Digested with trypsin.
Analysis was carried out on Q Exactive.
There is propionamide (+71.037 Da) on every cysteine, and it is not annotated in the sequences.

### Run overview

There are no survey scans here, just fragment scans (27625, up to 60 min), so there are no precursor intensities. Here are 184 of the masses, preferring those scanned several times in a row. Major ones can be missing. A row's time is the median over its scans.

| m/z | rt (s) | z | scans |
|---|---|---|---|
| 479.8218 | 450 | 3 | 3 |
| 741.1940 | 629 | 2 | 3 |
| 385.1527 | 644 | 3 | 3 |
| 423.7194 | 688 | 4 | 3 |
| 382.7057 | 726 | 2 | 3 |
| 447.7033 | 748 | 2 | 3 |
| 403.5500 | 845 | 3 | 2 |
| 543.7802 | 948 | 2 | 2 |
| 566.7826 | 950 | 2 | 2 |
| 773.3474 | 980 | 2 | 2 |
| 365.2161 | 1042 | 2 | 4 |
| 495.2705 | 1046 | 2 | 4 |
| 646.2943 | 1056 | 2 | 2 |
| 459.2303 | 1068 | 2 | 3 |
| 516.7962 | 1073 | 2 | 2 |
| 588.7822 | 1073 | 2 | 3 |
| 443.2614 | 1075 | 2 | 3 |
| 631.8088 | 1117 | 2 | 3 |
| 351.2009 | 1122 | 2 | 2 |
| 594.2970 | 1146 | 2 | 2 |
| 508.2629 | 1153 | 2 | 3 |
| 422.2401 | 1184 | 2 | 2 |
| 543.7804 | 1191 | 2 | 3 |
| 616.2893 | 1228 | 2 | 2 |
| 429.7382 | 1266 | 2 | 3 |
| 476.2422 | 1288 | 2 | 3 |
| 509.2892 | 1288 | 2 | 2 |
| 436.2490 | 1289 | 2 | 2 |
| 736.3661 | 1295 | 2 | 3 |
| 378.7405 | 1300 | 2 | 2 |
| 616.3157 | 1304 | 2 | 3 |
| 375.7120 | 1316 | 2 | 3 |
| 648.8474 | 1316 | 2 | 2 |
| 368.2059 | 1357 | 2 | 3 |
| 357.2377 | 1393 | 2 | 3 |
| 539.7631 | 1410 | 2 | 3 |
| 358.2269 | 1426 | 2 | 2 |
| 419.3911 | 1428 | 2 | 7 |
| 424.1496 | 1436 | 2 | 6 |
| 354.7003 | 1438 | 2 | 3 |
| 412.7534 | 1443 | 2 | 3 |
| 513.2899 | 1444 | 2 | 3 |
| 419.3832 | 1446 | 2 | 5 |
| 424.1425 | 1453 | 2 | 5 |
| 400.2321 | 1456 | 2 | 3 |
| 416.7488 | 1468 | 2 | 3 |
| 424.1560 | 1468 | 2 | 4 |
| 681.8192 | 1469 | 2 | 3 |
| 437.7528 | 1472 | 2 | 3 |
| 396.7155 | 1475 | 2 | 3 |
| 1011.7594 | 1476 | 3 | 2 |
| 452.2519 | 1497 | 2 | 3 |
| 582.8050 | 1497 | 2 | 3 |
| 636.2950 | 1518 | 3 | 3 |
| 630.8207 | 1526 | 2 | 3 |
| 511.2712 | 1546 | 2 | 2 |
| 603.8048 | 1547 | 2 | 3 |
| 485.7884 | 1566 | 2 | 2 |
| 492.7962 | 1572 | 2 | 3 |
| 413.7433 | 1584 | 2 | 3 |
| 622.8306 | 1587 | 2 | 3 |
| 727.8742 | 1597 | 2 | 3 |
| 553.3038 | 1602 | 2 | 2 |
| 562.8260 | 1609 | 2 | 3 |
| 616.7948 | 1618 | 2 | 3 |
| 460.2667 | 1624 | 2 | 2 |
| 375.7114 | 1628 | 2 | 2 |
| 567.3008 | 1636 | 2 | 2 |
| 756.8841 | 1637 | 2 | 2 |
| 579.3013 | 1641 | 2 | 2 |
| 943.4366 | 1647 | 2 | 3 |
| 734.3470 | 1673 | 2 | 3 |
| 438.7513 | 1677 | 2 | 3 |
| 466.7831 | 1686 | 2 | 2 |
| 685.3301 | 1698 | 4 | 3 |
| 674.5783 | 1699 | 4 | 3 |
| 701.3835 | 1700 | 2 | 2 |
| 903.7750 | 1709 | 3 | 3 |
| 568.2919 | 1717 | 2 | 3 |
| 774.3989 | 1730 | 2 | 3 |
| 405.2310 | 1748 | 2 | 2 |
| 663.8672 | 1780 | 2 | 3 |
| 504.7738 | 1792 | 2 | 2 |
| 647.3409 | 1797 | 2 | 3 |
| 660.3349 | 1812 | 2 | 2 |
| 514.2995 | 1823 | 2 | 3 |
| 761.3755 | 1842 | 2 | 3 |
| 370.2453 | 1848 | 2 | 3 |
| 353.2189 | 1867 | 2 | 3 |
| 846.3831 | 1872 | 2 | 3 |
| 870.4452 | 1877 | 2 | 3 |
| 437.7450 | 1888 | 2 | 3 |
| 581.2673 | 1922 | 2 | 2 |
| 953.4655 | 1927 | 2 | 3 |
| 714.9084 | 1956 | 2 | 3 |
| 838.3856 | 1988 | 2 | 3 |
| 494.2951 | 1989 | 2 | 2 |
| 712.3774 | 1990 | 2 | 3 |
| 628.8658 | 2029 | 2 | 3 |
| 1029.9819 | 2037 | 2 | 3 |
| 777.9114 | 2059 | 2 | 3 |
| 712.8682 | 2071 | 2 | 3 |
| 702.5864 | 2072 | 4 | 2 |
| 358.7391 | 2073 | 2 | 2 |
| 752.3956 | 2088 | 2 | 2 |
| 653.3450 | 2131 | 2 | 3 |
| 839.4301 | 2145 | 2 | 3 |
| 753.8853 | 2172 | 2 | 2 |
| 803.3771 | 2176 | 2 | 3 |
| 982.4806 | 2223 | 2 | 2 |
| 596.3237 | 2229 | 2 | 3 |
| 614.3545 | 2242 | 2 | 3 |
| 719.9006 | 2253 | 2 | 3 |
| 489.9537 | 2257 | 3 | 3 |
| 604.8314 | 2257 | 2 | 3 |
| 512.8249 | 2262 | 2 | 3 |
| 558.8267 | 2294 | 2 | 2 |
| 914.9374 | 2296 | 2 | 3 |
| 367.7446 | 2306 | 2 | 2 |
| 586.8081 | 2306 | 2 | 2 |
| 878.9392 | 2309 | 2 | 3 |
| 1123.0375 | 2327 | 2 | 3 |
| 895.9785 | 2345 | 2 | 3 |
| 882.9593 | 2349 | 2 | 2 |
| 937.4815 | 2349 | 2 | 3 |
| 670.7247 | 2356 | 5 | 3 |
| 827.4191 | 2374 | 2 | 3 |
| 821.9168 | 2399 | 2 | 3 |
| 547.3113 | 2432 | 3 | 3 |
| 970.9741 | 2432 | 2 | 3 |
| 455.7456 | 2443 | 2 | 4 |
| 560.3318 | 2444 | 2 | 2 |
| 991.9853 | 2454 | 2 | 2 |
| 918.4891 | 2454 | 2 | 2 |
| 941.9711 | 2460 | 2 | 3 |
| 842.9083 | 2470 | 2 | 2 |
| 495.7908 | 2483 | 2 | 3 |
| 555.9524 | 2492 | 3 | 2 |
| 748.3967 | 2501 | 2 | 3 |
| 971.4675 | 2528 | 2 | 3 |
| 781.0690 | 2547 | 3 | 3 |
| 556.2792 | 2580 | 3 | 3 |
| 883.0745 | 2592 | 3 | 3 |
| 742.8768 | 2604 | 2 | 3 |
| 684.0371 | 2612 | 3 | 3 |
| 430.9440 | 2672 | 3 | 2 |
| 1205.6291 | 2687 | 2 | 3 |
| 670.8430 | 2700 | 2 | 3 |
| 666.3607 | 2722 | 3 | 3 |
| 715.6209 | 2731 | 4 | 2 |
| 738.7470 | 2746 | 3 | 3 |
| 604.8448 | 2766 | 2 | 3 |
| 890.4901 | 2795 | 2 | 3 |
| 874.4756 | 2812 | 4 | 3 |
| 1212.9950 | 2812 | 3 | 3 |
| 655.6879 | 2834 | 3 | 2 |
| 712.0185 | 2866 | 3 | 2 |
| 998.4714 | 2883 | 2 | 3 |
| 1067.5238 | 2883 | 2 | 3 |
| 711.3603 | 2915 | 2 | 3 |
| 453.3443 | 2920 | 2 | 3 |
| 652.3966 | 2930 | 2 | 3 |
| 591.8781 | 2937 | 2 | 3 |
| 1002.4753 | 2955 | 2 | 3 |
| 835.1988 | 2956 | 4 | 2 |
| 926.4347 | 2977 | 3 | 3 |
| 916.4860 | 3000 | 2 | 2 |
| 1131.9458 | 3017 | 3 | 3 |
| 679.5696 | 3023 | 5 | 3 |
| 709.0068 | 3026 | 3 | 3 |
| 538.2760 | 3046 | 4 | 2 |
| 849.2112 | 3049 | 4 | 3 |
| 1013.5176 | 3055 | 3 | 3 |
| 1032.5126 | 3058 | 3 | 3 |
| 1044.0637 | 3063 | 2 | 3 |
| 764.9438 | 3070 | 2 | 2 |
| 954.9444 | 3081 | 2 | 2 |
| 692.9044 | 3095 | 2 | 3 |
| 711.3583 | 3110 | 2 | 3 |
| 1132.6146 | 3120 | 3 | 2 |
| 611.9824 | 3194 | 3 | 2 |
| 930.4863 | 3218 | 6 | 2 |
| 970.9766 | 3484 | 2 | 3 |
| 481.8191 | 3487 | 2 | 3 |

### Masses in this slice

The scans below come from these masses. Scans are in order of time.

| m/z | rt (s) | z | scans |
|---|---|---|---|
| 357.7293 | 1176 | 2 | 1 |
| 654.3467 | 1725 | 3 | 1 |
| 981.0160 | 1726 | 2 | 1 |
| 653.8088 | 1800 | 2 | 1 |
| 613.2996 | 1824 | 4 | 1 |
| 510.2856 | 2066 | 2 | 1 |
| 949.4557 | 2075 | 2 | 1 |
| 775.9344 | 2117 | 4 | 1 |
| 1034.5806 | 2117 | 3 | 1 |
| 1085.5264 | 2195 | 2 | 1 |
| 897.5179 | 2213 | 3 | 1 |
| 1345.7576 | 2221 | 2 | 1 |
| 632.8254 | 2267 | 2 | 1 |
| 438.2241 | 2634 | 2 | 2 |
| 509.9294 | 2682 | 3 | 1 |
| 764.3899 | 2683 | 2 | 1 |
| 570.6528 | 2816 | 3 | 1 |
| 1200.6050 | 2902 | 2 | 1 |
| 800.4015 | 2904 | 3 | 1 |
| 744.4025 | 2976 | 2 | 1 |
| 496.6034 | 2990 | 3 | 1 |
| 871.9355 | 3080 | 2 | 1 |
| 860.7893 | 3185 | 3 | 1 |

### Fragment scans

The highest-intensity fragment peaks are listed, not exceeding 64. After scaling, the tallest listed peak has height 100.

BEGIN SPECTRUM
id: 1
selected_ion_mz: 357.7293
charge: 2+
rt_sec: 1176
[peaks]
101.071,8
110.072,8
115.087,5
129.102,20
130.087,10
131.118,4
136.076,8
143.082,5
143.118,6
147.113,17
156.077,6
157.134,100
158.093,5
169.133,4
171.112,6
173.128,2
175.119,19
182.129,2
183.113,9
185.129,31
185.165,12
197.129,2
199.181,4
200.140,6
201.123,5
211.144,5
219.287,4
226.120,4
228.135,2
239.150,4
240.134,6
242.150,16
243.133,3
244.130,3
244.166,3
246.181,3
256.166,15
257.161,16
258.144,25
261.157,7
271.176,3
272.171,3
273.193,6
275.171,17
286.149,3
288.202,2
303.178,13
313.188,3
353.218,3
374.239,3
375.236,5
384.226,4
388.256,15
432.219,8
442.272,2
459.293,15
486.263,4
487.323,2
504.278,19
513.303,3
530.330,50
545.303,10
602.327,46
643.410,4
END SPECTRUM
Peptide call: ALAALQK
Estimated confidence: secure, 98%
Alternatives: none found
Assignments:
* 147.113 = y(1)
* 275.171 = y(2)
* 388.256 = y(3)
* 459.293 = y(4)
* 530.330 = y(5)
* 643.410 = y(6)
* 185.129 = b(2)
* 256.166 = b(3)
* 129.102 = y(1)-H2O
* 130.087 = y(1)-NH3
* 257.161 = y(2)-H2O
* 258.144 = y(2)-NH3
* 513.303 = y(5)-NH3
* 157.134 = a(2)
* 115.087 = int. AA-CO
* 143.082 = int. AA
* 242.150 = int. LQ
* 313.188 = int. ALQ
* 384.226 = int. AALQ
* 101.071 = immonium Q

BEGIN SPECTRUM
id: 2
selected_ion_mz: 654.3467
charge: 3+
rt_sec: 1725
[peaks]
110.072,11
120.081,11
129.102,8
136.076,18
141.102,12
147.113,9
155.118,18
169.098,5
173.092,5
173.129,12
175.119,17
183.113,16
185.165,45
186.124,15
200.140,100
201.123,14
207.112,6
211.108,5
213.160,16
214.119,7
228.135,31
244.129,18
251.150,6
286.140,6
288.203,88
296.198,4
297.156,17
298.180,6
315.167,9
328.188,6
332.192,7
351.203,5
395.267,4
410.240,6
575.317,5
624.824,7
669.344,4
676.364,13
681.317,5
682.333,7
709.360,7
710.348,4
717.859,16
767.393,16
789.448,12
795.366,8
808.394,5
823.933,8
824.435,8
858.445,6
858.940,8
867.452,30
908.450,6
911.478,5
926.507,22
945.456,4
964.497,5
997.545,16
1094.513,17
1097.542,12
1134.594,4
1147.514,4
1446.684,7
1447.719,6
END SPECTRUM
Peptide call: NISLVADNHAHLTATDIR
Estimated confidence: secure, 99%
Alternatives: none found
Assignments:
* 175.119 = y(1)
* 288.203 = y(2)
* 575.317 = y(5)
* 676.364 = y(6)
* 789.448 = y(7)
* 926.507 = y(8)
* 997.545 = y(9)
* 1134.594 = y(10)
* 624.824 = y(11)^2
* 717.859 = y(13)^2
* 767.393 = y(14)^2
* 823.933 = y(15)^2
* 867.452 = y(16)^2
* 228.135 = b(2)
* 315.167 = b(3)
* 244.129 = y(4)-NH3^2
* 858.445 = y(16)-H2O^2
* 858.940 = y(16)-NH3^2
* 211.108 = b(2)-NH3
* 297.156 = b(3)-H2O
* 410.240 = b(4)-H2O
* 200.140 = a(2)
* 173.092 = int. TA
* 173.129 = int. IS-CO
* 183.113 = int. IS-H2O
* 201.123 = int. IS
* 251.150 = int. HL
* 286.140 = int. VAD
* 110.072 = immonium H
* 824.435 = y(15)^2 iso1
Likely also present: LVGEINSGADFGK/2 at m/z 653.84, with y(1) 147.113, b(2) 213.160, y(3) 351.203, y(7) 681.317, y(8) 795.366, y(9) 908.450, y(11) 1094.513

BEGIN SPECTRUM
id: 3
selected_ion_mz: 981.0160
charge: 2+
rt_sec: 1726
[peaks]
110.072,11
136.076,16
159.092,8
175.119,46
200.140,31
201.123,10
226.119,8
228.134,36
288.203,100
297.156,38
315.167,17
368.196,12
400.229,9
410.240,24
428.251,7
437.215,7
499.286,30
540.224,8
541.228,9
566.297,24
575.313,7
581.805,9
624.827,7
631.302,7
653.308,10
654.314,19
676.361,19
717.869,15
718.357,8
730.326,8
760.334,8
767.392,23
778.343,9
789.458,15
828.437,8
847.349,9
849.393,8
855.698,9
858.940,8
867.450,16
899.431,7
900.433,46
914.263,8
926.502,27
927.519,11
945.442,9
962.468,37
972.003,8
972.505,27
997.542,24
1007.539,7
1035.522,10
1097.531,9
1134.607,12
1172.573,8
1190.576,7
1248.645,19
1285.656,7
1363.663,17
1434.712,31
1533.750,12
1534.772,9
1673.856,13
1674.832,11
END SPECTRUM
Same neutral mass as scan 2, in a different charge state and at about the same time. Shared peaks include scan 2's y(5), y(6), y(8), y(9), y(10), y(11)^2, y(14)^2 and y(16)^2.
Peptide call: NISLVADNHAHLTATDIR
Estimated confidence: secure, 99%
Alternatives: none found
Assignments:
* 175.119 = y(1)
* 288.203 = y(2)
* 575.313 = y(5)
* 676.361 = y(6)
* 926.502 = y(8)
* 997.542 = y(9)
* 1134.607 = y(10)
* 1248.645 = y(11)
* 624.827 = y(11)^2
* 1363.663 = y(12)
* 1434.712 = y(13)
* 767.392 = y(14)^2
* 867.450 = y(16)^2
* 228.134 = b(2)
* 315.167 = b(3)
* 428.251 = b(4)
* 1035.522 = b(10)
* 1172.573 = b(11)
* 1285.656 = b(12)
* 858.940 = y(16)-NH3^2
* 297.156 = b(3)-H2O
* 410.240 = b(4)-H2O
* 200.140 = a(2)
* 972.003 = prec-H2O^2
* 972.505 = prec-NH3^2
* 201.123 = int. IS
* 110.072 = immonium H

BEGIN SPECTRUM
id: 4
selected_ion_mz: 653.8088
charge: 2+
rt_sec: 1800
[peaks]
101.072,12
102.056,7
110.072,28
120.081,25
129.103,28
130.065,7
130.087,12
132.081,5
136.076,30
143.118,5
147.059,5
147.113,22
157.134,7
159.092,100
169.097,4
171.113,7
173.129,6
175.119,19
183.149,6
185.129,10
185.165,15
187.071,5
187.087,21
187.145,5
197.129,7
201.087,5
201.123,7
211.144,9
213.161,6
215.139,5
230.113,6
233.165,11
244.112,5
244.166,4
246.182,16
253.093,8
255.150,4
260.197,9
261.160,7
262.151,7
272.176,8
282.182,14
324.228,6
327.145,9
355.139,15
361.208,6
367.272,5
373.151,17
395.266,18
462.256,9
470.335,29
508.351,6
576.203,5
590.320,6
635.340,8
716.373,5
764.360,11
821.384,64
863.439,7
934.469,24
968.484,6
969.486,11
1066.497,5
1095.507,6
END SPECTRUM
Peptide call: EGWLGCQTDVK
Estimated confidence: secure, 99%
Alternatives: none found
Assignments:
* 147.113 = y(1)
* 246.182 = y(2)
* 361.208 = y(3)
* 462.256 = y(4)
* 590.320 = y(5)
* 764.360 = y(6)
* 821.384 = y(7)
* 934.469 = y(8)
* 187.071 = b(2)
* 373.151 = b(3)
* 129.103 = y(1)-H2O
* 130.087 = y(1)-NH3
* 355.139 = b(3)-H2O
* 102.056 = a(1)
* 101.072 = immonium Q
* 159.092 = immonium W

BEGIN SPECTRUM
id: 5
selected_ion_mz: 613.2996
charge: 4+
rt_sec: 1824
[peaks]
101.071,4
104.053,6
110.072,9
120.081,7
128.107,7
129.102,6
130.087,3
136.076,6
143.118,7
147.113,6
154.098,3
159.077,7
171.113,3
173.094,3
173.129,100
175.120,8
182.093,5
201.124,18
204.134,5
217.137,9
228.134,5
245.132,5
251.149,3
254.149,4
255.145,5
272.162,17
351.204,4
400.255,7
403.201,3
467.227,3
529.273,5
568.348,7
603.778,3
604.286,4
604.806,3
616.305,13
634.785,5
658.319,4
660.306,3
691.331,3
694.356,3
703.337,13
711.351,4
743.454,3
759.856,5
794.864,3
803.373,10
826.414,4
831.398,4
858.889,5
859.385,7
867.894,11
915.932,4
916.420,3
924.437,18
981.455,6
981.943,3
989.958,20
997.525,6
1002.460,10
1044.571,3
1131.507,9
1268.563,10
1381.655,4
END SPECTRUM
Peptide call: SITGIMLESHLHEGNQSSEQPR
Estimated confidence: secure, 99%
Alternatives: none found
Assignments:
* 175.120 = y(1)
* 529.273 = y(4)
* 616.305 = y(5)
* 703.337 = y(6)
* 831.398 = y(7)
* 1002.460 = y(9)
* 1131.507 = y(10)
* 1268.563 = y(11)
* 634.785 = y(11)^2
* 1381.655 = y(12)
* 691.331 = y(12)^2
* 759.856 = y(13)^2
* 803.373 = y(14)^2
* 867.894 = y(15)^2
* 924.437 = y(16)^2
* 989.958 = y(17)^2
* 660.306 = y(17)^3
* 201.124 = b(2)
* 255.145 = y(2)-NH3
* 794.864 = y(14)-NH3^2
* 858.889 = y(15)-H2O^2
* 859.385 = y(15)-NH3^2
* 915.932 = y(16)-NH3^2
* 173.129 = a(2)
* 143.118 = int. GI-CO
* 159.077 = int. TG
* 171.113 = int. GI
* 217.137 = int. IM-CO
* 245.132 = int. IM
* 251.149 = int. HL
* 254.149 = int. ITG-H2O
* 272.162 = int. ITG
* 403.201 = int. TGIM
* 467.227 = int. LESH
* 101.071 = immonium Q
* 104.053 = immonium M
* 110.072 = immonium H

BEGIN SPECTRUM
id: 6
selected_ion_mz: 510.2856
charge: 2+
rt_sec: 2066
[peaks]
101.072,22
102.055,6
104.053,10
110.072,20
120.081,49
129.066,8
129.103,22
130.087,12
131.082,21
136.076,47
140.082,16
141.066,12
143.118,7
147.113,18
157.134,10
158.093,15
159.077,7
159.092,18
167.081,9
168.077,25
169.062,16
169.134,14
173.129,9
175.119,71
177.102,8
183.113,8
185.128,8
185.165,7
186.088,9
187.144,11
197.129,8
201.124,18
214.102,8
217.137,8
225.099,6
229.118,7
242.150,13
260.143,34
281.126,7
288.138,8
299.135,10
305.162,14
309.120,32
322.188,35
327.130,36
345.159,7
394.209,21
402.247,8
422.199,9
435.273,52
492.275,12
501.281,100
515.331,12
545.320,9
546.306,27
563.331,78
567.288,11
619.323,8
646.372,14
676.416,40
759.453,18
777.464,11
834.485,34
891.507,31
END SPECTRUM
Peptide call: QGGTLQLFR
Estimated confidence: secure, 99%
Alternatives: none found
Assignments:
* 175.119 = y(1)
* 322.188 = y(2)
* 435.273 = y(3)
* 563.331 = y(4)
* 676.416 = y(5)
* 777.464 = y(6)
* 834.485 = y(7)
* 891.507 = y(8)
* 186.088 = b(2)
* 305.162 = y(2)-NH3
* 545.320 = y(4)-H2O
* 546.306 = y(4)-NH3
* 759.453 = y(6)-H2O
* 168.077 = b(2)-H2O
* 169.062 = b(2)-NH3
* 225.099 = b(3)-H2O
* 327.130 = b(4)-NH3
* 567.288 = b(6)-H2O
* 101.072 = a(1)
* 158.093 = a(2)
* 501.281 = prec-H2O^2
* 131.082 = int. GT-CO
* 141.066 = int. GT-H2O
* 159.077 = int. GT
* 242.150 = int. LQ
* 120.081 = immonium F

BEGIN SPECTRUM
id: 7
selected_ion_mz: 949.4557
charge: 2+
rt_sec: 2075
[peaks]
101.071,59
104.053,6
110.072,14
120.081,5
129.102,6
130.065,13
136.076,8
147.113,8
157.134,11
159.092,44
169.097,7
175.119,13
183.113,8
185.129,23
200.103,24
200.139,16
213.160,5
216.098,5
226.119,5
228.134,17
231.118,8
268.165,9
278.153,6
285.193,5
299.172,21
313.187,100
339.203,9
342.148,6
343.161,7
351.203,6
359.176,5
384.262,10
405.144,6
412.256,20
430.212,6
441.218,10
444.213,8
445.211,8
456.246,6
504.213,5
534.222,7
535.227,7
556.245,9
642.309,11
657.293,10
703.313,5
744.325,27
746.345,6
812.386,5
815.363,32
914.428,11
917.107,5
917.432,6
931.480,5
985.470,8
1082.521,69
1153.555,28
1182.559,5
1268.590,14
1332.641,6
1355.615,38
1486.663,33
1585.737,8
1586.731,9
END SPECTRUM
Peptide call: IAQVMSDAPAVASTDYMK
Estimated confidence: secure, 99%
Alternatives: none found
Assignments:
* 147.113 = y(1)
* 278.153 = y(2)
* 441.218 = y(3)
* 556.245 = y(4)
* 657.293 = y(5)
* 744.325 = y(6)
* 815.363 = y(7)
* 914.428 = y(8)
* 985.470 = y(9)
* 1082.521 = y(10)
* 1153.555 = y(11)
* 1268.590 = y(12)
* 1355.615 = y(13)
* 1486.663 = y(14)
* 1585.737 = y(15)
* 185.129 = b(2)
* 313.187 = b(3)
* 412.256 = b(4)
* 129.102 = y(1)-H2O
* 157.134 = a(2)
* 285.193 = a(3)
* 384.262 = a(4)
* 169.097 = int. AP
* 200.103 = int. AQ
* 200.139 = int. QV-CO
* 228.134 = int. QV
* 231.118 = int. VM
* 268.165 = int. PAV
* 299.172 = int. AQV
* 339.203 = int. APAV
* 359.176 = int. QVM
* 405.144 = int. MSDA
* 430.212 = int. AQVM
* 101.071 = immonium Q
* 104.053 = immonium M
* 136.076 = immonium Y
* 1586.731 = y(15) iso1

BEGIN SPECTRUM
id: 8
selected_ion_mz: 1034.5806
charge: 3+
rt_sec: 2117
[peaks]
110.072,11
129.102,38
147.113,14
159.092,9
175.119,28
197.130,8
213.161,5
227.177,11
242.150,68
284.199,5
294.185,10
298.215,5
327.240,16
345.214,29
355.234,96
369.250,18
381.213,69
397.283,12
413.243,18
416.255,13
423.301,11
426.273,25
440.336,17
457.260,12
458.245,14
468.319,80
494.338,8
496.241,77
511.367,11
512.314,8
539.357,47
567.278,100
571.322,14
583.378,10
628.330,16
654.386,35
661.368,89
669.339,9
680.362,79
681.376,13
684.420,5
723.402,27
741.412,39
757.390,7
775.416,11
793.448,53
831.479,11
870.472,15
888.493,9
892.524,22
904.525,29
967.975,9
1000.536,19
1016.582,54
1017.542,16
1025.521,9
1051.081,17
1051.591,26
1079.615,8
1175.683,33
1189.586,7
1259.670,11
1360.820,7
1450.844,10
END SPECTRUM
Peptide call: KILEVSNTDPTATQLEGKPLADHLLAPTK as its M+1 isotope
Estimated confidence: probable, 85%
Alternatives: another sequence or form (outside chance, 15%)
Assignments:
* 147.113 = y(1)
* 345.214 = y(3)
* 416.255 = y(4)
* 1175.683 = y(11)
* 1360.820 = y(13)
* 1051.081 = y(20)^2
* 1259.670 = y(24)^2
* 583.378 = b(5)
* 1000.536 = b(9)
* 129.102 = y(1)-H2O
* 512.314 = y(5)-NH3
* 793.448 = y(15)-NH3^2
* 110.072 = immonium H
* 1051.591 = y(20)^2 iso1

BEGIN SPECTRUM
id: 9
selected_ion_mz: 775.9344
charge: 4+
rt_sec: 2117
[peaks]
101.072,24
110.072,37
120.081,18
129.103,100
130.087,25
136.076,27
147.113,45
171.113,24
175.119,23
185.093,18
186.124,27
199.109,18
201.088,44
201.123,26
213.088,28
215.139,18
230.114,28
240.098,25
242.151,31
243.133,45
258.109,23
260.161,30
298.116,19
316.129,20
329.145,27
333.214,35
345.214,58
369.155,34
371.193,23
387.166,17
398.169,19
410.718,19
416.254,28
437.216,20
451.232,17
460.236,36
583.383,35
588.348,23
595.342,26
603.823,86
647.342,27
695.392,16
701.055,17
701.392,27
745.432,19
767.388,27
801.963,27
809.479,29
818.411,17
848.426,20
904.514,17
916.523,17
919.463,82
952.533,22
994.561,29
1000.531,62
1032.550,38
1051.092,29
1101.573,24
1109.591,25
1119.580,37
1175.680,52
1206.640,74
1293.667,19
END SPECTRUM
Peptide call: KILEVSNTDPTATQLEGKPLADHLLAPTK
Estimated confidence: probable, 90%
Alternatives: none found
Assignments:
* 147.113 = y(1)
* 345.214 = y(3)
* 416.254 = y(4)
* 1175.680 = y(11)
* 588.348 = y(11)^2
* 745.432 = y(14)^2
* 801.963 = y(15)^2
* 916.523 = y(17)^2
* 1051.092 = y(20)^2
* 701.055 = y(20)^3
* 583.383 = b(5)
* 1000.531 = b(9)
* 129.103 = y(1)-H2O
* 130.087 = y(1)-NH3
* 371.193 = int. QLE
* 101.072 = immonium Q
* 110.072 = immonium H
* 701.392 = y(20)^3 iso1
Likely also present: TPTHPNSLALSPDGQTLYVSVK/3 at m/z 775.74, with b(2) 199.109, y(3) 333.214, b(4) 437.216, y(5) 595.342, y(7) 809.479, b(8) 848.426, b(9) 919.463, y(9) 994.561, b(10) 1032.550, y(10) 1109.591, b(11) 1119.580, y(11) 1206.640, y(12) 1293.667

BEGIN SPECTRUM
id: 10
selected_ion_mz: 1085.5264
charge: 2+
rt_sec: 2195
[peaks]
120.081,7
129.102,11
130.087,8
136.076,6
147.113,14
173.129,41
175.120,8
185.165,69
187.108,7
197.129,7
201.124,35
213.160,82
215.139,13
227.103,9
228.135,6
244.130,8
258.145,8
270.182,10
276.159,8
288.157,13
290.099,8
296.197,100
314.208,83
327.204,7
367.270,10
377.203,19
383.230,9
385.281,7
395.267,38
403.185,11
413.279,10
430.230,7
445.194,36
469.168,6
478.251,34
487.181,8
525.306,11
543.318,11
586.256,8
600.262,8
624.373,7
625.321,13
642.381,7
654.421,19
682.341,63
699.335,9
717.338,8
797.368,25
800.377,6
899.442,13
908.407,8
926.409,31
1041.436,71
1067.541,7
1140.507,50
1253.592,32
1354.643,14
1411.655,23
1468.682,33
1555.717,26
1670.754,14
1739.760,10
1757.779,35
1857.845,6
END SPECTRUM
Peptide call: VITVSDSGGTLVDEDGFTTEK
Estimated confidence: secure, 99%
Alternatives: none found
Assignments:
* 147.113 = y(1)
* 276.159 = y(2)
* 377.203 = y(3)
* 478.251 = y(4)
* 625.321 = y(5)
* 682.341 = y(6)
* 797.368 = y(7)
* 926.409 = y(8)
* 1041.436 = y(9)
* 1140.507 = y(10)
* 1253.592 = y(11)
* 1354.643 = y(12)
* 1411.655 = y(13)
* 1468.682 = y(14)
* 1555.717 = y(15)
* 1670.754 = y(16)
* 1757.779 = y(17)
* 213.160 = b(2)
* 314.208 = b(3)
* 413.279 = b(4)
* 129.102 = y(1)-H2O
* 130.087 = y(1)-NH3
* 258.145 = y(2)-H2O
* 908.407 = y(8)-H2O
* 1739.760 = y(17)-H2O
* 296.197 = b(3)-H2O
* 395.267 = b(4)-H2O
* 899.442 = b(10)-H2O
* 185.165 = a(2)
* 385.281 = a(4)
* 173.129 = int. TV-CO
* 187.108 = int. VS
* 197.129 = int. IT-H2O
* 201.124 = int. TV
* 215.139 = int. IT
* 288.157 = int. TVS
* 290.099 = int. SDS
* 403.185 = int. TVSD
* 120.081 = immonium F

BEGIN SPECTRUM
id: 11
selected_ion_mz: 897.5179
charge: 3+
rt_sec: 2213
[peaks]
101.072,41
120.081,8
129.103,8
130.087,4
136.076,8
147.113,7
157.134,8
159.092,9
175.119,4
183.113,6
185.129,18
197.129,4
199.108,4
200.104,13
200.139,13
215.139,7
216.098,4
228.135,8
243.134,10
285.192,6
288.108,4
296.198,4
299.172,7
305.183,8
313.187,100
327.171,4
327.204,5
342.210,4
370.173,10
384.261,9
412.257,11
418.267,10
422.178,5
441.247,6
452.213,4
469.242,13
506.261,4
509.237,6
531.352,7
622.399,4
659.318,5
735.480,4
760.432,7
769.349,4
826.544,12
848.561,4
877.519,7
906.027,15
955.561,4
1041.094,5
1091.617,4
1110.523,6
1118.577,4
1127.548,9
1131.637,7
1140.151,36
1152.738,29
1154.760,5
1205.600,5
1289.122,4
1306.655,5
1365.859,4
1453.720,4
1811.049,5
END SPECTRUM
Peptide call: IAQVPTGNVGPYQNVPTKPVVILSAK
Estimated confidence: secure, 99%
Alternatives: none found
Assignments:
* 147.113 = y(1)
* 305.183 = y(3)
* 418.267 = y(4)
* 531.352 = y(5)
* 826.544 = y(8)
* 1152.738 = y(11)
* 1365.859 = y(13)
* 877.519 = y(16)^2
* 1811.049 = y(17)
* 906.027 = y(17)^2
* 955.561 = y(18)^2
* 1041.094 = y(20)^2
* 1091.617 = y(21)^2
* 1140.151 = y(22)^2
* 185.129 = b(2)
* 313.187 = b(3)
* 412.257 = b(4)
* 129.103 = y(1)-H2O
* 130.087 = y(1)-NH3
* 200.139 = y(2)-H2O
* 1131.637 = y(22)-NH3^2
* 157.134 = a(2)
* 285.192 = a(3)
* 384.261 = a(4)
* 197.129 = int. VP
* 199.108 = int. PT
* 200.104 = int. AQ
* 228.135 = int. QV
* 296.198 = int. PVV
* 299.172 = int. AQV
* 327.204 = int. PTK
* 370.173 = int. PTGN
* 469.242 = int. PTGNV
* 101.072 = immonium Q
* 136.076 = immonium Y

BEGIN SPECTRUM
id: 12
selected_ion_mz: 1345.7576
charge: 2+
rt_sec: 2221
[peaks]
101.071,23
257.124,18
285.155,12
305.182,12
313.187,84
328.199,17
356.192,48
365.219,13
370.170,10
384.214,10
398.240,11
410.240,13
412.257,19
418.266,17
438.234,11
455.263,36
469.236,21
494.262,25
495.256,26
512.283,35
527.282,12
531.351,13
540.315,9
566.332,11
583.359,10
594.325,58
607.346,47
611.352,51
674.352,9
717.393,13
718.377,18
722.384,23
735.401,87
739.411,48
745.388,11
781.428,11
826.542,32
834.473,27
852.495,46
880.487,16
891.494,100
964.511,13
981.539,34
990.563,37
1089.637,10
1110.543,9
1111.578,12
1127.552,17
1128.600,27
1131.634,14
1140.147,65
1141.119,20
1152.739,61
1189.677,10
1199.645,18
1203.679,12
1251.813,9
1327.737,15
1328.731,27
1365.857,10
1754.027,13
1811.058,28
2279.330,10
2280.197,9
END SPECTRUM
Same neutral mass as scan 11, in a different charge state and at about the same time. The peaks in common include scan 11's y(3), y(4), y(5), y(8), y(11), y(13), y(17) and y(22)^2.
Peptide call: IAQVPTGNVGPYQNVPTKPVVILSAK
Estimated confidence: probable, 90%
Alternatives: none found
Assignments:
* 305.182 = y(3)
* 418.266 = y(4)
* 531.351 = y(5)
* 826.542 = y(8)
* 1152.739 = y(11)
* 1251.813 = y(12)
* 1365.857 = y(13)
* 1754.027 = y(16)
* 1811.058 = y(17)
* 1140.147 = y(22)^2
* 1189.677 = y(23)^2
* 313.187 = b(3)
* 412.257 = b(4)
* 781.428 = b(8)
* 880.487 = b(9)
* 981.539 = b(19)^2
* 1131.634 = y(22)-NH3^2
* 852.495 = a(9)
* 101.071 = immonium Q

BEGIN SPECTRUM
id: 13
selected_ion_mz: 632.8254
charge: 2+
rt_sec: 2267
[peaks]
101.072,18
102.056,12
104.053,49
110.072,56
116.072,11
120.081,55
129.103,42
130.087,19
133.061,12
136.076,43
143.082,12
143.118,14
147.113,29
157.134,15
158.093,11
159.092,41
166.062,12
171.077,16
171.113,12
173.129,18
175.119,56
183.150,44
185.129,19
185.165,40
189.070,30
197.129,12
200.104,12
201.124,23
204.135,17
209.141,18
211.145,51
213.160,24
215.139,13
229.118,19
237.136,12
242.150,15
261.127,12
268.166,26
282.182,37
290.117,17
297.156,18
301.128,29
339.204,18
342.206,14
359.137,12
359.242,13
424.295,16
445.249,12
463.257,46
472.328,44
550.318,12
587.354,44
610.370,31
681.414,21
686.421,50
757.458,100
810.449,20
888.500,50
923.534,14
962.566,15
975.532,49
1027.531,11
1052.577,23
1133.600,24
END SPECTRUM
Peptide call: MGTSMAVDIALR
Estimated confidence: secure, 99%
Alternatives: none found
Assignments:
* 175.119 = y(1)
* 359.242 = y(3)
* 472.328 = y(4)
* 587.354 = y(5)
* 686.421 = y(6)
* 757.458 = y(7)
* 888.500 = y(8)
* 975.532 = y(9)
* 1133.600 = y(11)
* 189.070 = b(2)
* 290.117 = b(3)
* 158.093 = y(1)-NH3
* 359.137 = b(4)-H2O
* 104.053 = immonium M
Likely also present: IVEIEAPQLPR/2 at m/z 632.87, with b(2) 213.160, b(3) 342.206, y(5) 610.370, y(7) 810.449, y(8) 923.534, y(9) 1052.577

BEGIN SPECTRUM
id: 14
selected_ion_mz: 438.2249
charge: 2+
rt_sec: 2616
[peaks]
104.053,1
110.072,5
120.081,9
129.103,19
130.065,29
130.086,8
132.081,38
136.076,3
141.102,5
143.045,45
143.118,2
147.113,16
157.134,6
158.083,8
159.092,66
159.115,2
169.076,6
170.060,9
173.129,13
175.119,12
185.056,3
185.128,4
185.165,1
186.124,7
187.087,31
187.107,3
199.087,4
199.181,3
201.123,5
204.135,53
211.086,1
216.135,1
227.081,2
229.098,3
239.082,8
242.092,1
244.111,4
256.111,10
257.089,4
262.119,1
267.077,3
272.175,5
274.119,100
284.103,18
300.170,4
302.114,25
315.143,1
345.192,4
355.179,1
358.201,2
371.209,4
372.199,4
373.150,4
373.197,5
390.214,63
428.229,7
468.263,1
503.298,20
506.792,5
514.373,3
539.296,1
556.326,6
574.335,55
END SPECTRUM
Peptide call: DWALWGK
Estimated confidence: secure, 98%
Alternatives: none found
Assignments:
* 147.113 = y(1)
* 204.135 = y(2)
* 390.214 = y(3)
* 503.298 = y(4)
* 574.335 = y(5)
* 302.114 = b(2)
* 373.150 = b(3)
* 129.103 = y(1)-H2O
* 130.086 = y(1)-NH3
* 186.124 = y(2)-H2O
* 187.107 = y(2)-NH3
* 372.199 = y(6)-NH3^2
* 284.103 = b(2)-H2O
* 274.119 = a(2)
* 157.134 = int. AL-CO
* 185.128 = int. AL
* 272.175 = int. LW-CO
* 300.170 = int. LW
* 371.209 = int. WAL
* 428.229 = int. ALWG
* 159.092 = immonium W

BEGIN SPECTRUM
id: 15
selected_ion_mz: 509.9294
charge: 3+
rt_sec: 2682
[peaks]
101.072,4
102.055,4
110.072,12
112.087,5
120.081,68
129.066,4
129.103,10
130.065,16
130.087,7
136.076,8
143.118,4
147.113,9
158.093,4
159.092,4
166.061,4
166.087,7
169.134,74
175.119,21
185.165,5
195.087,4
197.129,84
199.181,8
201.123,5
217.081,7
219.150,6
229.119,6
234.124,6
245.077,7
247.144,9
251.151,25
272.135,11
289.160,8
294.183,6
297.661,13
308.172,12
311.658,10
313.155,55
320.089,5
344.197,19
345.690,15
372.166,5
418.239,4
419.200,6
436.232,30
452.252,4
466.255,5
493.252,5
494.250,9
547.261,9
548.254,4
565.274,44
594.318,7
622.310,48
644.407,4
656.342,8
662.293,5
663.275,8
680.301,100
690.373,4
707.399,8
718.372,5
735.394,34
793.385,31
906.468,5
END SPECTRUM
Peptide call: LHGWQLLDEFNR
Estimated confidence: secure, 99%
Alternatives: none found
Assignments:
* 175.119 = y(1)
* 289.160 = y(2)
* 436.232 = y(3)
* 565.274 = y(4)
* 680.301 = y(5)
* 793.385 = y(6)
* 906.468 = y(7)
* 251.151 = b(2)
* 308.172 = b(3)
* 494.250 = b(4)
* 622.310 = b(5)
* 311.658 = b(5)^2
* 735.394 = b(6)
* 158.093 = y(1)-NH3
* 272.135 = y(2)-NH3
* 419.200 = y(3)-NH3
* 547.261 = y(4)-H2O
* 662.293 = y(5)-H2O
* 663.275 = y(5)-NH3
* 718.372 = b(6)-NH3
* 466.255 = a(4)
* 594.318 = a(5)
* 707.399 = a(6)
* 195.087 = int. HG
* 201.123 = int. LD-CO
* 217.081 = int. DE-CO
* 229.119 = int. LD
* 245.077 = int. DE
* 372.166 = int. GWQ
* 101.072 = immonium Q
* 102.055 = immonium E
* 110.072 = immonium H
* 112.087 = immonium R-NH3
* 120.081 = immonium F
* 159.092 = immonium W

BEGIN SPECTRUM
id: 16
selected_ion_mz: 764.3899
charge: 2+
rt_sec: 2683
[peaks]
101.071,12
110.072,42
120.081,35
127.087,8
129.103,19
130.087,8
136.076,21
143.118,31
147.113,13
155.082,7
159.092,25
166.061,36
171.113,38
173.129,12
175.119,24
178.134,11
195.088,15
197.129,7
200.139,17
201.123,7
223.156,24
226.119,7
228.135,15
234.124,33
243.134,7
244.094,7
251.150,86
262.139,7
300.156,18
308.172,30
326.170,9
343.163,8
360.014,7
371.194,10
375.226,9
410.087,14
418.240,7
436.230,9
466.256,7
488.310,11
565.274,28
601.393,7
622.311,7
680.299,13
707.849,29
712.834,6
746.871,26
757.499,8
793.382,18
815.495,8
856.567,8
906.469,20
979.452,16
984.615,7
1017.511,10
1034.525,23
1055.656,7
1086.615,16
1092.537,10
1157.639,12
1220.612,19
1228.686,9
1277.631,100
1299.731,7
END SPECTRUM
Same neutral mass as scan 15, at another charge and at about the same time. Shared peaks include scan 15's b(3), b(5), y(1), y(3), y(4), y(5), y(6) and y(7).
Peptide call: LHGWQLLDEFNR
Estimated confidence: secure, 99%
Alternatives: none found
Assignments:
* 175.119 = y(1)
* 436.230 = y(3)
* 565.274 = y(4)
* 680.299 = y(5)
* 793.382 = y(6)
* 906.469 = y(7)
* 1034.525 = y(8)
* 1220.612 = y(9)
* 1277.631 = y(10)
* 707.849 = y(11)^2
* 251.150 = b(2)
* 308.172 = b(3)
* 622.311 = b(5)
* 1092.537 = b(9)
* 1017.511 = y(8)-NH3
* 223.156 = a(2)
* 195.088 = int. HG
* 101.071 = immonium Q
* 110.072 = immonium H
* 120.081 = immonium F
* 159.092 = immonium W
Likely also present: NLDQAQVILLGVSR/2 at m/z 763.44, with b(2) 228.135, b(3) 343.163, y(4) 418.240, y(7) 757.499, y(8) 856.567, y(9) 984.615, y(10) 1055.656

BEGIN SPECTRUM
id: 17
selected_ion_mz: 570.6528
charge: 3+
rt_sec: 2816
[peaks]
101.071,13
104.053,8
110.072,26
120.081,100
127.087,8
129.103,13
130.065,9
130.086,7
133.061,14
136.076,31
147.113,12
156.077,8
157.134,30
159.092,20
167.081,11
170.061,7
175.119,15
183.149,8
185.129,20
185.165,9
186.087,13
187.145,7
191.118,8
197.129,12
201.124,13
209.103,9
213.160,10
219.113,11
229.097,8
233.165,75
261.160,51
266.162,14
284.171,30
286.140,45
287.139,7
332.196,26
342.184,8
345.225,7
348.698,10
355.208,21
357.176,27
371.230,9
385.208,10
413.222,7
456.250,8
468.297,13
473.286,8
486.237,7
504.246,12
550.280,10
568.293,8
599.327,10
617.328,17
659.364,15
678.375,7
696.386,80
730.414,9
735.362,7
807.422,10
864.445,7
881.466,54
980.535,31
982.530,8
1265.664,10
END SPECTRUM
Peptide call: IFAIGDIVGQPMLAHK
Estimated confidence: secure, 99%
Alternatives: none found
Assignments:
* 147.113 = y(1)
* 284.171 = y(2)
* 355.208 = y(3)
* 468.297 = y(4)
* 696.386 = y(6)
* 348.698 = y(6)^2
* 881.466 = y(8)
* 980.535 = y(9)
* 1265.664 = y(12)
* 261.160 = b(2)
* 332.196 = b(3)
* 617.328 = b(6)
* 730.414 = b(7)
* 129.103 = y(1)-H2O
* 130.086 = y(1)-NH3
* 266.162 = y(2)-H2O
* 807.422 = y(7)-NH3
* 864.445 = y(8)-NH3
* 233.165 = a(2)
* 157.134 = int. AI-CO
* 185.129 = int. AI
* 185.165 = int. IV-CO
* 186.087 = int. GQ
* 191.118 = int. FA-CO
* 209.103 = int. AH
* 213.160 = int. IV
* 219.113 = int. FA
* 286.140 = int. IGD
* 342.184 = int. PML
* 357.176 = int. AIGD
* 385.208 = int. GDIV
* 413.222 = int. PMLA
* 550.280 = int. PMLAH
* 101.071 = immonium Q
* 104.053 = immonium M
* 110.072 = immonium H
* 120.081 = immonium F

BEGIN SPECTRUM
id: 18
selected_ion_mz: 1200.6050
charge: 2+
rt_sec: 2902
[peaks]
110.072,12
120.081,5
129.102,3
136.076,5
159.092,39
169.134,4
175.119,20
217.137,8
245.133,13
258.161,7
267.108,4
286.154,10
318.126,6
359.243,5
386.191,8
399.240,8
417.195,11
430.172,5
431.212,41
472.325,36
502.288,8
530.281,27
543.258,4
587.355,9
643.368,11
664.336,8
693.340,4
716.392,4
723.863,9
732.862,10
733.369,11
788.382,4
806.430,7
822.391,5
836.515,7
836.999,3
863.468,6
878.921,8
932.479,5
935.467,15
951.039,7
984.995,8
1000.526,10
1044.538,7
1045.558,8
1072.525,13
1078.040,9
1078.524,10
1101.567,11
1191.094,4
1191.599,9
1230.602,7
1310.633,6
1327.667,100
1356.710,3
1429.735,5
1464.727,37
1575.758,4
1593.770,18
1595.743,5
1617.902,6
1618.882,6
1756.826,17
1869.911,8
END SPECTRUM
Peptide call: IMWVLYEHPETHFEDLALR as its M+1 isotope
Estimated confidence: secure, 99%
Alternatives: none found
Assignments:
* 175.119 = y(1)
* 359.243 = y(3)
* 472.325 = y(4)
* 587.355 = y(5)
* 716.392 = y(6)
* 863.468 = y(7)
* 1000.526 = y(8)
* 1101.567 = y(9)
* 1230.602 = y(10)
* 1327.667 = y(11)
* 664.336 = y(11)^2
* 1464.727 = y(12)
* 732.862 = y(12)^2
* 1593.770 = y(13)
* 1756.826 = y(14)
* 878.921 = y(14)^2
* 1869.911 = y(15)
* 984.995 = y(16)^2
* 1078.040 = y(17)^2
* 245.133 = b(2)
* 431.212 = b(3)
* 530.281 = b(4)
* 643.368 = b(5)
* 806.430 = b(6)
* 935.467 = b(7)
* 1072.525 = b(8)
* 1310.633 = y(11)-NH3
* 723.863 = y(12)-H2O^2
* 1575.758 = y(13)-H2O
* 788.382 = y(13)-H2O^2
* 217.137 = a(2)
* 502.288 = a(4)
* 1044.538 = a(8)
* 1191.094 = prec-H2O^2
* 1191.599 = prec-NH3^2
* 258.161 = int. WV-CO
* 267.108 = int. EH
* 286.154 = int. WV
* 318.126 = int. MW
* 399.240 = int. WVL
* 417.195 = int. MWV
* 430.172 = int. YEH
* 543.258 = int. LYEH
* 110.072 = immonium H
* 120.081 = immonium F
* 136.076 = immonium Y
* 159.092 = immonium W
* 733.369 = y(12)^2 iso1

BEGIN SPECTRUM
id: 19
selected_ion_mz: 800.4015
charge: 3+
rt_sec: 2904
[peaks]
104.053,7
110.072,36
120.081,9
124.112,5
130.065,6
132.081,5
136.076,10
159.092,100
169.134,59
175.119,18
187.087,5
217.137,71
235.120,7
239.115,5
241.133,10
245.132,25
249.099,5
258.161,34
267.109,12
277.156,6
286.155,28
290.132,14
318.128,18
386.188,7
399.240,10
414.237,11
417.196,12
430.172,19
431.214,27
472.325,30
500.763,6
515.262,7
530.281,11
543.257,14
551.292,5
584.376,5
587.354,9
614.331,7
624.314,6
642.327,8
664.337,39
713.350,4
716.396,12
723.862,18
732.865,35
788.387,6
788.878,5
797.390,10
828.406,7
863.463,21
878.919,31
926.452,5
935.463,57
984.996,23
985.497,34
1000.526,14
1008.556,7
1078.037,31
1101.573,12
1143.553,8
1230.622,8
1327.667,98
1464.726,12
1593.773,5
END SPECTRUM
Peptide call: IMWVLYEHPETHFEDLALR
Estimated confidence: secure, 99%
Alternatives: none found
Assignments:
* 175.119 = y(1)
* 472.325 = y(4)
* 587.354 = y(5)
* 716.396 = y(6)
* 863.463 = y(7)
* 1000.526 = y(8)
* 500.763 = y(8)^2
* 1101.573 = y(9)
* 551.292 = y(9)^2
* 1230.622 = y(10)
* 1327.667 = y(11)
* 664.337 = y(11)^2
* 1464.726 = y(12)
* 732.865 = y(12)^2
* 1593.773 = y(13)
* 797.390 = y(13)^2
* 878.919 = y(14)^2
* 984.996 = y(16)^2
* 1078.037 = y(17)^2
* 1143.553 = y(18)^2
* 245.132 = b(2)
* 431.214 = b(3)
* 530.281 = b(4)
* 935.463 = b(7)
* 723.862 = y(12)-H2O^2
* 788.387 = y(13)-H2O^2
* 788.878 = y(13)-NH3^2
* 926.452 = y(15)-H2O^2
* 217.137 = a(2)
* 235.120 = int. HP
* 239.115 = int. TH
* 249.099 = int. EH-H2O
* 258.161 = int. WV-CO
* 267.109 = int. EH
* 277.156 = int. LY
* 286.155 = int. WV
* 290.132 = int. MW-CO
* 318.128 = int. MW
* 399.240 = int. WVL
* 417.196 = int. MWV
* 430.172 = int. YEH
* 543.257 = int. LYEH
* 104.053 = immonium M
* 110.072 = immonium H
* 120.081 = immonium F
* 136.076 = immonium Y
* 159.092 = immonium W
* 985.497 = y(16)^2 iso1

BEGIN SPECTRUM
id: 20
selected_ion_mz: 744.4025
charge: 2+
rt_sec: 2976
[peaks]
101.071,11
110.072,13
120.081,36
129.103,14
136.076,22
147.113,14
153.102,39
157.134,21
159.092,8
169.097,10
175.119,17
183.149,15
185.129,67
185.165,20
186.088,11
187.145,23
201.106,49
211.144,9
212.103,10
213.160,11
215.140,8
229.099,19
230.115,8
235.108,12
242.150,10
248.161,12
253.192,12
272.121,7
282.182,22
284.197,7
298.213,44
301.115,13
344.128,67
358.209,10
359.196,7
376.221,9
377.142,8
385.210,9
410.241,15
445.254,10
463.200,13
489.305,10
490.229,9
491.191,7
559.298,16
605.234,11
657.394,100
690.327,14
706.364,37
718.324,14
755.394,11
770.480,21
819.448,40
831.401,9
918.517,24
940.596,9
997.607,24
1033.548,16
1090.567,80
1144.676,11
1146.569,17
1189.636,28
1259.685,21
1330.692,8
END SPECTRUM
Peptide call: PMDFGGIIPALQTK
Estimated confidence: secure, 99%
Alternatives: none found
Assignments:
* 147.113 = y(1)
* 248.161 = y(2)
* 376.221 = y(3)
* 489.305 = y(4)
* 657.394 = y(6)
* 770.480 = y(7)
* 940.596 = y(9)
* 997.607 = y(10)
* 1144.676 = y(11)
* 1259.685 = y(12)
* 229.099 = b(2)
* 344.128 = b(3)
* 491.191 = b(4)
* 605.234 = b(6)
* 718.324 = b(7)
* 831.401 = b(8)
* 129.103 = y(1)-H2O
* 358.209 = y(3)-H2O
* 359.196 = y(3)-NH3
* 201.106 = a(2)
* 463.200 = a(4)
* 690.327 = a(7)
* 282.182 = int. IPA
* 284.197 = int. GII
* 410.241 = int. PALQ
* 101.071 = immonium Q
* 120.081 = immonium F

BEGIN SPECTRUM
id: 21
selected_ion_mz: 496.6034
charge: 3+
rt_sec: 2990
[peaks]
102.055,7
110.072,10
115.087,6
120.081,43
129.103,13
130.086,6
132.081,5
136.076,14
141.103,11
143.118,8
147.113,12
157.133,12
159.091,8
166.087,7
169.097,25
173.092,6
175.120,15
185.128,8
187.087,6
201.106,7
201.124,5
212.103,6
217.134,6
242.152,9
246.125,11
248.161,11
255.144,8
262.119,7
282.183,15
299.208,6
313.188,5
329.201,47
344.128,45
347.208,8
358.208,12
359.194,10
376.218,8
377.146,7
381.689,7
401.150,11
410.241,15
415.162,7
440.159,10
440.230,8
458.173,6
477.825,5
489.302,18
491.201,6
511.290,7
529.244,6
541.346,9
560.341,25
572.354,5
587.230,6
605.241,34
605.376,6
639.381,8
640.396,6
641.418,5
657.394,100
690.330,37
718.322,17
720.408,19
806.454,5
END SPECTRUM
The same neutral mass as scan 20, at another charge and at about the same time. Shared peaks include scan 20's b(4), b(6), b(7), y(1), y(2), y(3), y(4) and y(6).
Peptide call: PMDFGGIIPALQTK
Estimated confidence: secure, 99%
Alternatives: none found
Assignments:
* 147.113 = y(1)
* 248.161 = y(2)
* 376.218 = y(3)
* 489.302 = y(4)
* 560.341 = y(5)
* 657.394 = y(6)
* 329.201 = y(6)^2
* 344.128 = b(3)
* 491.201 = b(4)
* 605.241 = b(6)
* 718.322 = b(7)
* 129.103 = y(1)-H2O
* 130.086 = y(1)-NH3
* 358.208 = y(3)-H2O
* 359.194 = y(3)-NH3
* 639.381 = y(6)-H2O
* 587.230 = b(6)-H2O
* 201.106 = a(2)
* 690.330 = a(7)
* 141.103 = int. PA-CO
* 157.133 = int. AL-CO
* 169.097 = int. PA
* 185.128 = int. AL
* 242.152 = int. LQ
* 262.119 = int. FGG
* 282.183 = int. IPA
* 313.188 = int. ALQ
* 377.146 = int. DFGG
* 410.241 = int. PALQ
* 511.290 = int. PALQT
* 120.081 = immonium F

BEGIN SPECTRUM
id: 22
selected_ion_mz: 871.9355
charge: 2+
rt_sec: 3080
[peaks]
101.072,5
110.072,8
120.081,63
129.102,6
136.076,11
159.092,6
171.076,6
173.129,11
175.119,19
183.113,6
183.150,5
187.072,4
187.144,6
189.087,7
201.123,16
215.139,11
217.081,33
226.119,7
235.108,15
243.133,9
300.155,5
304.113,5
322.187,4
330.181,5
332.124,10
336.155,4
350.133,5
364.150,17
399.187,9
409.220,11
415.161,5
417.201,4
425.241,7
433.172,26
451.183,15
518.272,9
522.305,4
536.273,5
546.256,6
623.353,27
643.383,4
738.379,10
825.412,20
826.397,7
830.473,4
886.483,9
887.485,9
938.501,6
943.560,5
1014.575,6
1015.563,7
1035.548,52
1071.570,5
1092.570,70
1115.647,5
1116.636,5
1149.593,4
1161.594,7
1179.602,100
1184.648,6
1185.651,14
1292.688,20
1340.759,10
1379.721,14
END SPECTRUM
Peptide call: TDFSLSGPLSDTLSFR
Estimated confidence: secure, 99%
Alternatives: none found
Assignments:
* 175.119 = y(1)
* 322.187 = y(2)
* 409.220 = y(3)
* 522.305 = y(4)
* 623.353 = y(5)
* 738.379 = y(6)
* 825.412 = y(7)
* 938.501 = y(8)
* 1035.548 = y(9)
* 1092.570 = y(10)
* 1179.602 = y(11)
* 1292.688 = y(12)
* 1379.721 = y(13)
* 217.081 = b(2)
* 364.150 = b(3)
* 451.183 = b(4)
* 1161.594 = y(11)-H2O
* 433.172 = b(4)-H2O
* 546.256 = b(5)-H2O
* 189.087 = a(2)
* 336.155 = a(3)
* 173.129 = int. SL-CO
* 183.113 = int. SL-H2O
* 187.144 = int. TL-CO
* 201.123 = int. SL
* 215.139 = int. TL
* 235.108 = int. FS
* 304.113 = int. SDT
* 332.124 = int. DFS-H2O
* 350.133 = int. DFS
* 417.201 = int. LSDT
* 120.081 = immonium F

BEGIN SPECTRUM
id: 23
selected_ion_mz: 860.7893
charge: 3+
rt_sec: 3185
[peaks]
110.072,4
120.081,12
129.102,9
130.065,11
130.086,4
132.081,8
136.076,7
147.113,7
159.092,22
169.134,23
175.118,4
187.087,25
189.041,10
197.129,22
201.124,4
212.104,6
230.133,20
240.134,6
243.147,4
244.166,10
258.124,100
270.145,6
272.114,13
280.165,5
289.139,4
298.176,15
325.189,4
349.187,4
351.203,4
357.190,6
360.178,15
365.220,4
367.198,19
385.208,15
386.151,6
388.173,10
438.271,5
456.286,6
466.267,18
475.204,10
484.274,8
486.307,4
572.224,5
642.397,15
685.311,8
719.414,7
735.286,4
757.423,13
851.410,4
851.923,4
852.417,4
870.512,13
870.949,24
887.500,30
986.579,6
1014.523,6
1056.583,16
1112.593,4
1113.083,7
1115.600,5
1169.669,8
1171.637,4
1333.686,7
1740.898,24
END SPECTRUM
Peptide call: AWVPVTSVPNCWLWIDGVNKPK
Estimated confidence: secure, 99%
Alternatives: none found
Assignments:
* 147.113 = y(1)
* 244.166 = y(2)
* 486.307 = y(4)
* 642.397 = y(6)
* 757.423 = y(7)
* 870.512 = y(8)
* 1056.583 = y(9)
* 1169.669 = y(10)
* 1740.898 = y(14)
* 870.949 = y(14)^2
* 1014.523 = y(17)^2
* 1112.593 = y(19)^2
* 258.124 = b(2)
* 357.190 = b(3)
* 129.102 = y(1)-H2O
* 130.086 = y(1)-NH3
* 230.133 = a(2)
* 169.134 = int. VP-CO
* 197.129 = int. VP
* 201.124 = int. VT
* 212.104 = int. PN
* 243.147 = int. NK
* 280.165 = int. PVT-H2O
* 298.176 = int. PVT
* 385.208 = int. PVTS
* 386.151 = int. PNC
* 484.274 = int. PVTSV
* 685.311 = int. PNCWL
* 159.092 = immonium W

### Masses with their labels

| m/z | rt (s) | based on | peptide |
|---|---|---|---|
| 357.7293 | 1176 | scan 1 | ALAALQK |
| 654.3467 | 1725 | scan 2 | NISLVADNHAHLTATDIR |
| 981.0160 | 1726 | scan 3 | NISLVADNHAHLTATDIR |
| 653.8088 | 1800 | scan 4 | EGWLGCQTDVK |
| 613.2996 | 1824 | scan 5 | SITGIMLESHLHEGNQSSEQPR |
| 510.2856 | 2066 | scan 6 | QGGTLQLFR |
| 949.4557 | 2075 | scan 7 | IAQVMSDAPAVASTDYMK |
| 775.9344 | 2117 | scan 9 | KILEVSNTDPTATQLEGKPLADHLLAPTK |
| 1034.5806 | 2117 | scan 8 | KILEVSNTDPTATQLEGKPLADHLLAPTK as its M+1 isotope |
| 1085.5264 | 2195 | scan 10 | VITVSDSGGTLVDEDGFTTEK |
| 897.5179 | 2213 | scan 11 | IAQVPTGNVGPYQNVPTKPVVILSAK |
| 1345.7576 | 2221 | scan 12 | IAQVPTGNVGPYQNVPTKPVVILSAK |
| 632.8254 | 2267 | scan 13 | MGTSMAVDIALR |
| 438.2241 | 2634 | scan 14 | DWALWGK |
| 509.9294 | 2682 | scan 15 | LHGWQLLDEFNR |
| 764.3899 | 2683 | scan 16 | LHGWQLLDEFNR |
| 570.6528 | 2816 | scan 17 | IFAIGDIVGQPMLAHK |
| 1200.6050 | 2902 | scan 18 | IMWVLYEHPETHFEDLALR as its M+1 isotope |
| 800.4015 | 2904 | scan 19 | IMWVLYEHPETHFEDLALR |
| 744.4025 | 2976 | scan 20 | PMDFGGIIPALQTK |
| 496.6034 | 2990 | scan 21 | PMDFGGIIPALQTK |
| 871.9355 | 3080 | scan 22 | TDFSLSGPLSDTLSFR |
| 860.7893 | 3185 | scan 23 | AWVPVTSVPNCWLWIDGVNKPK |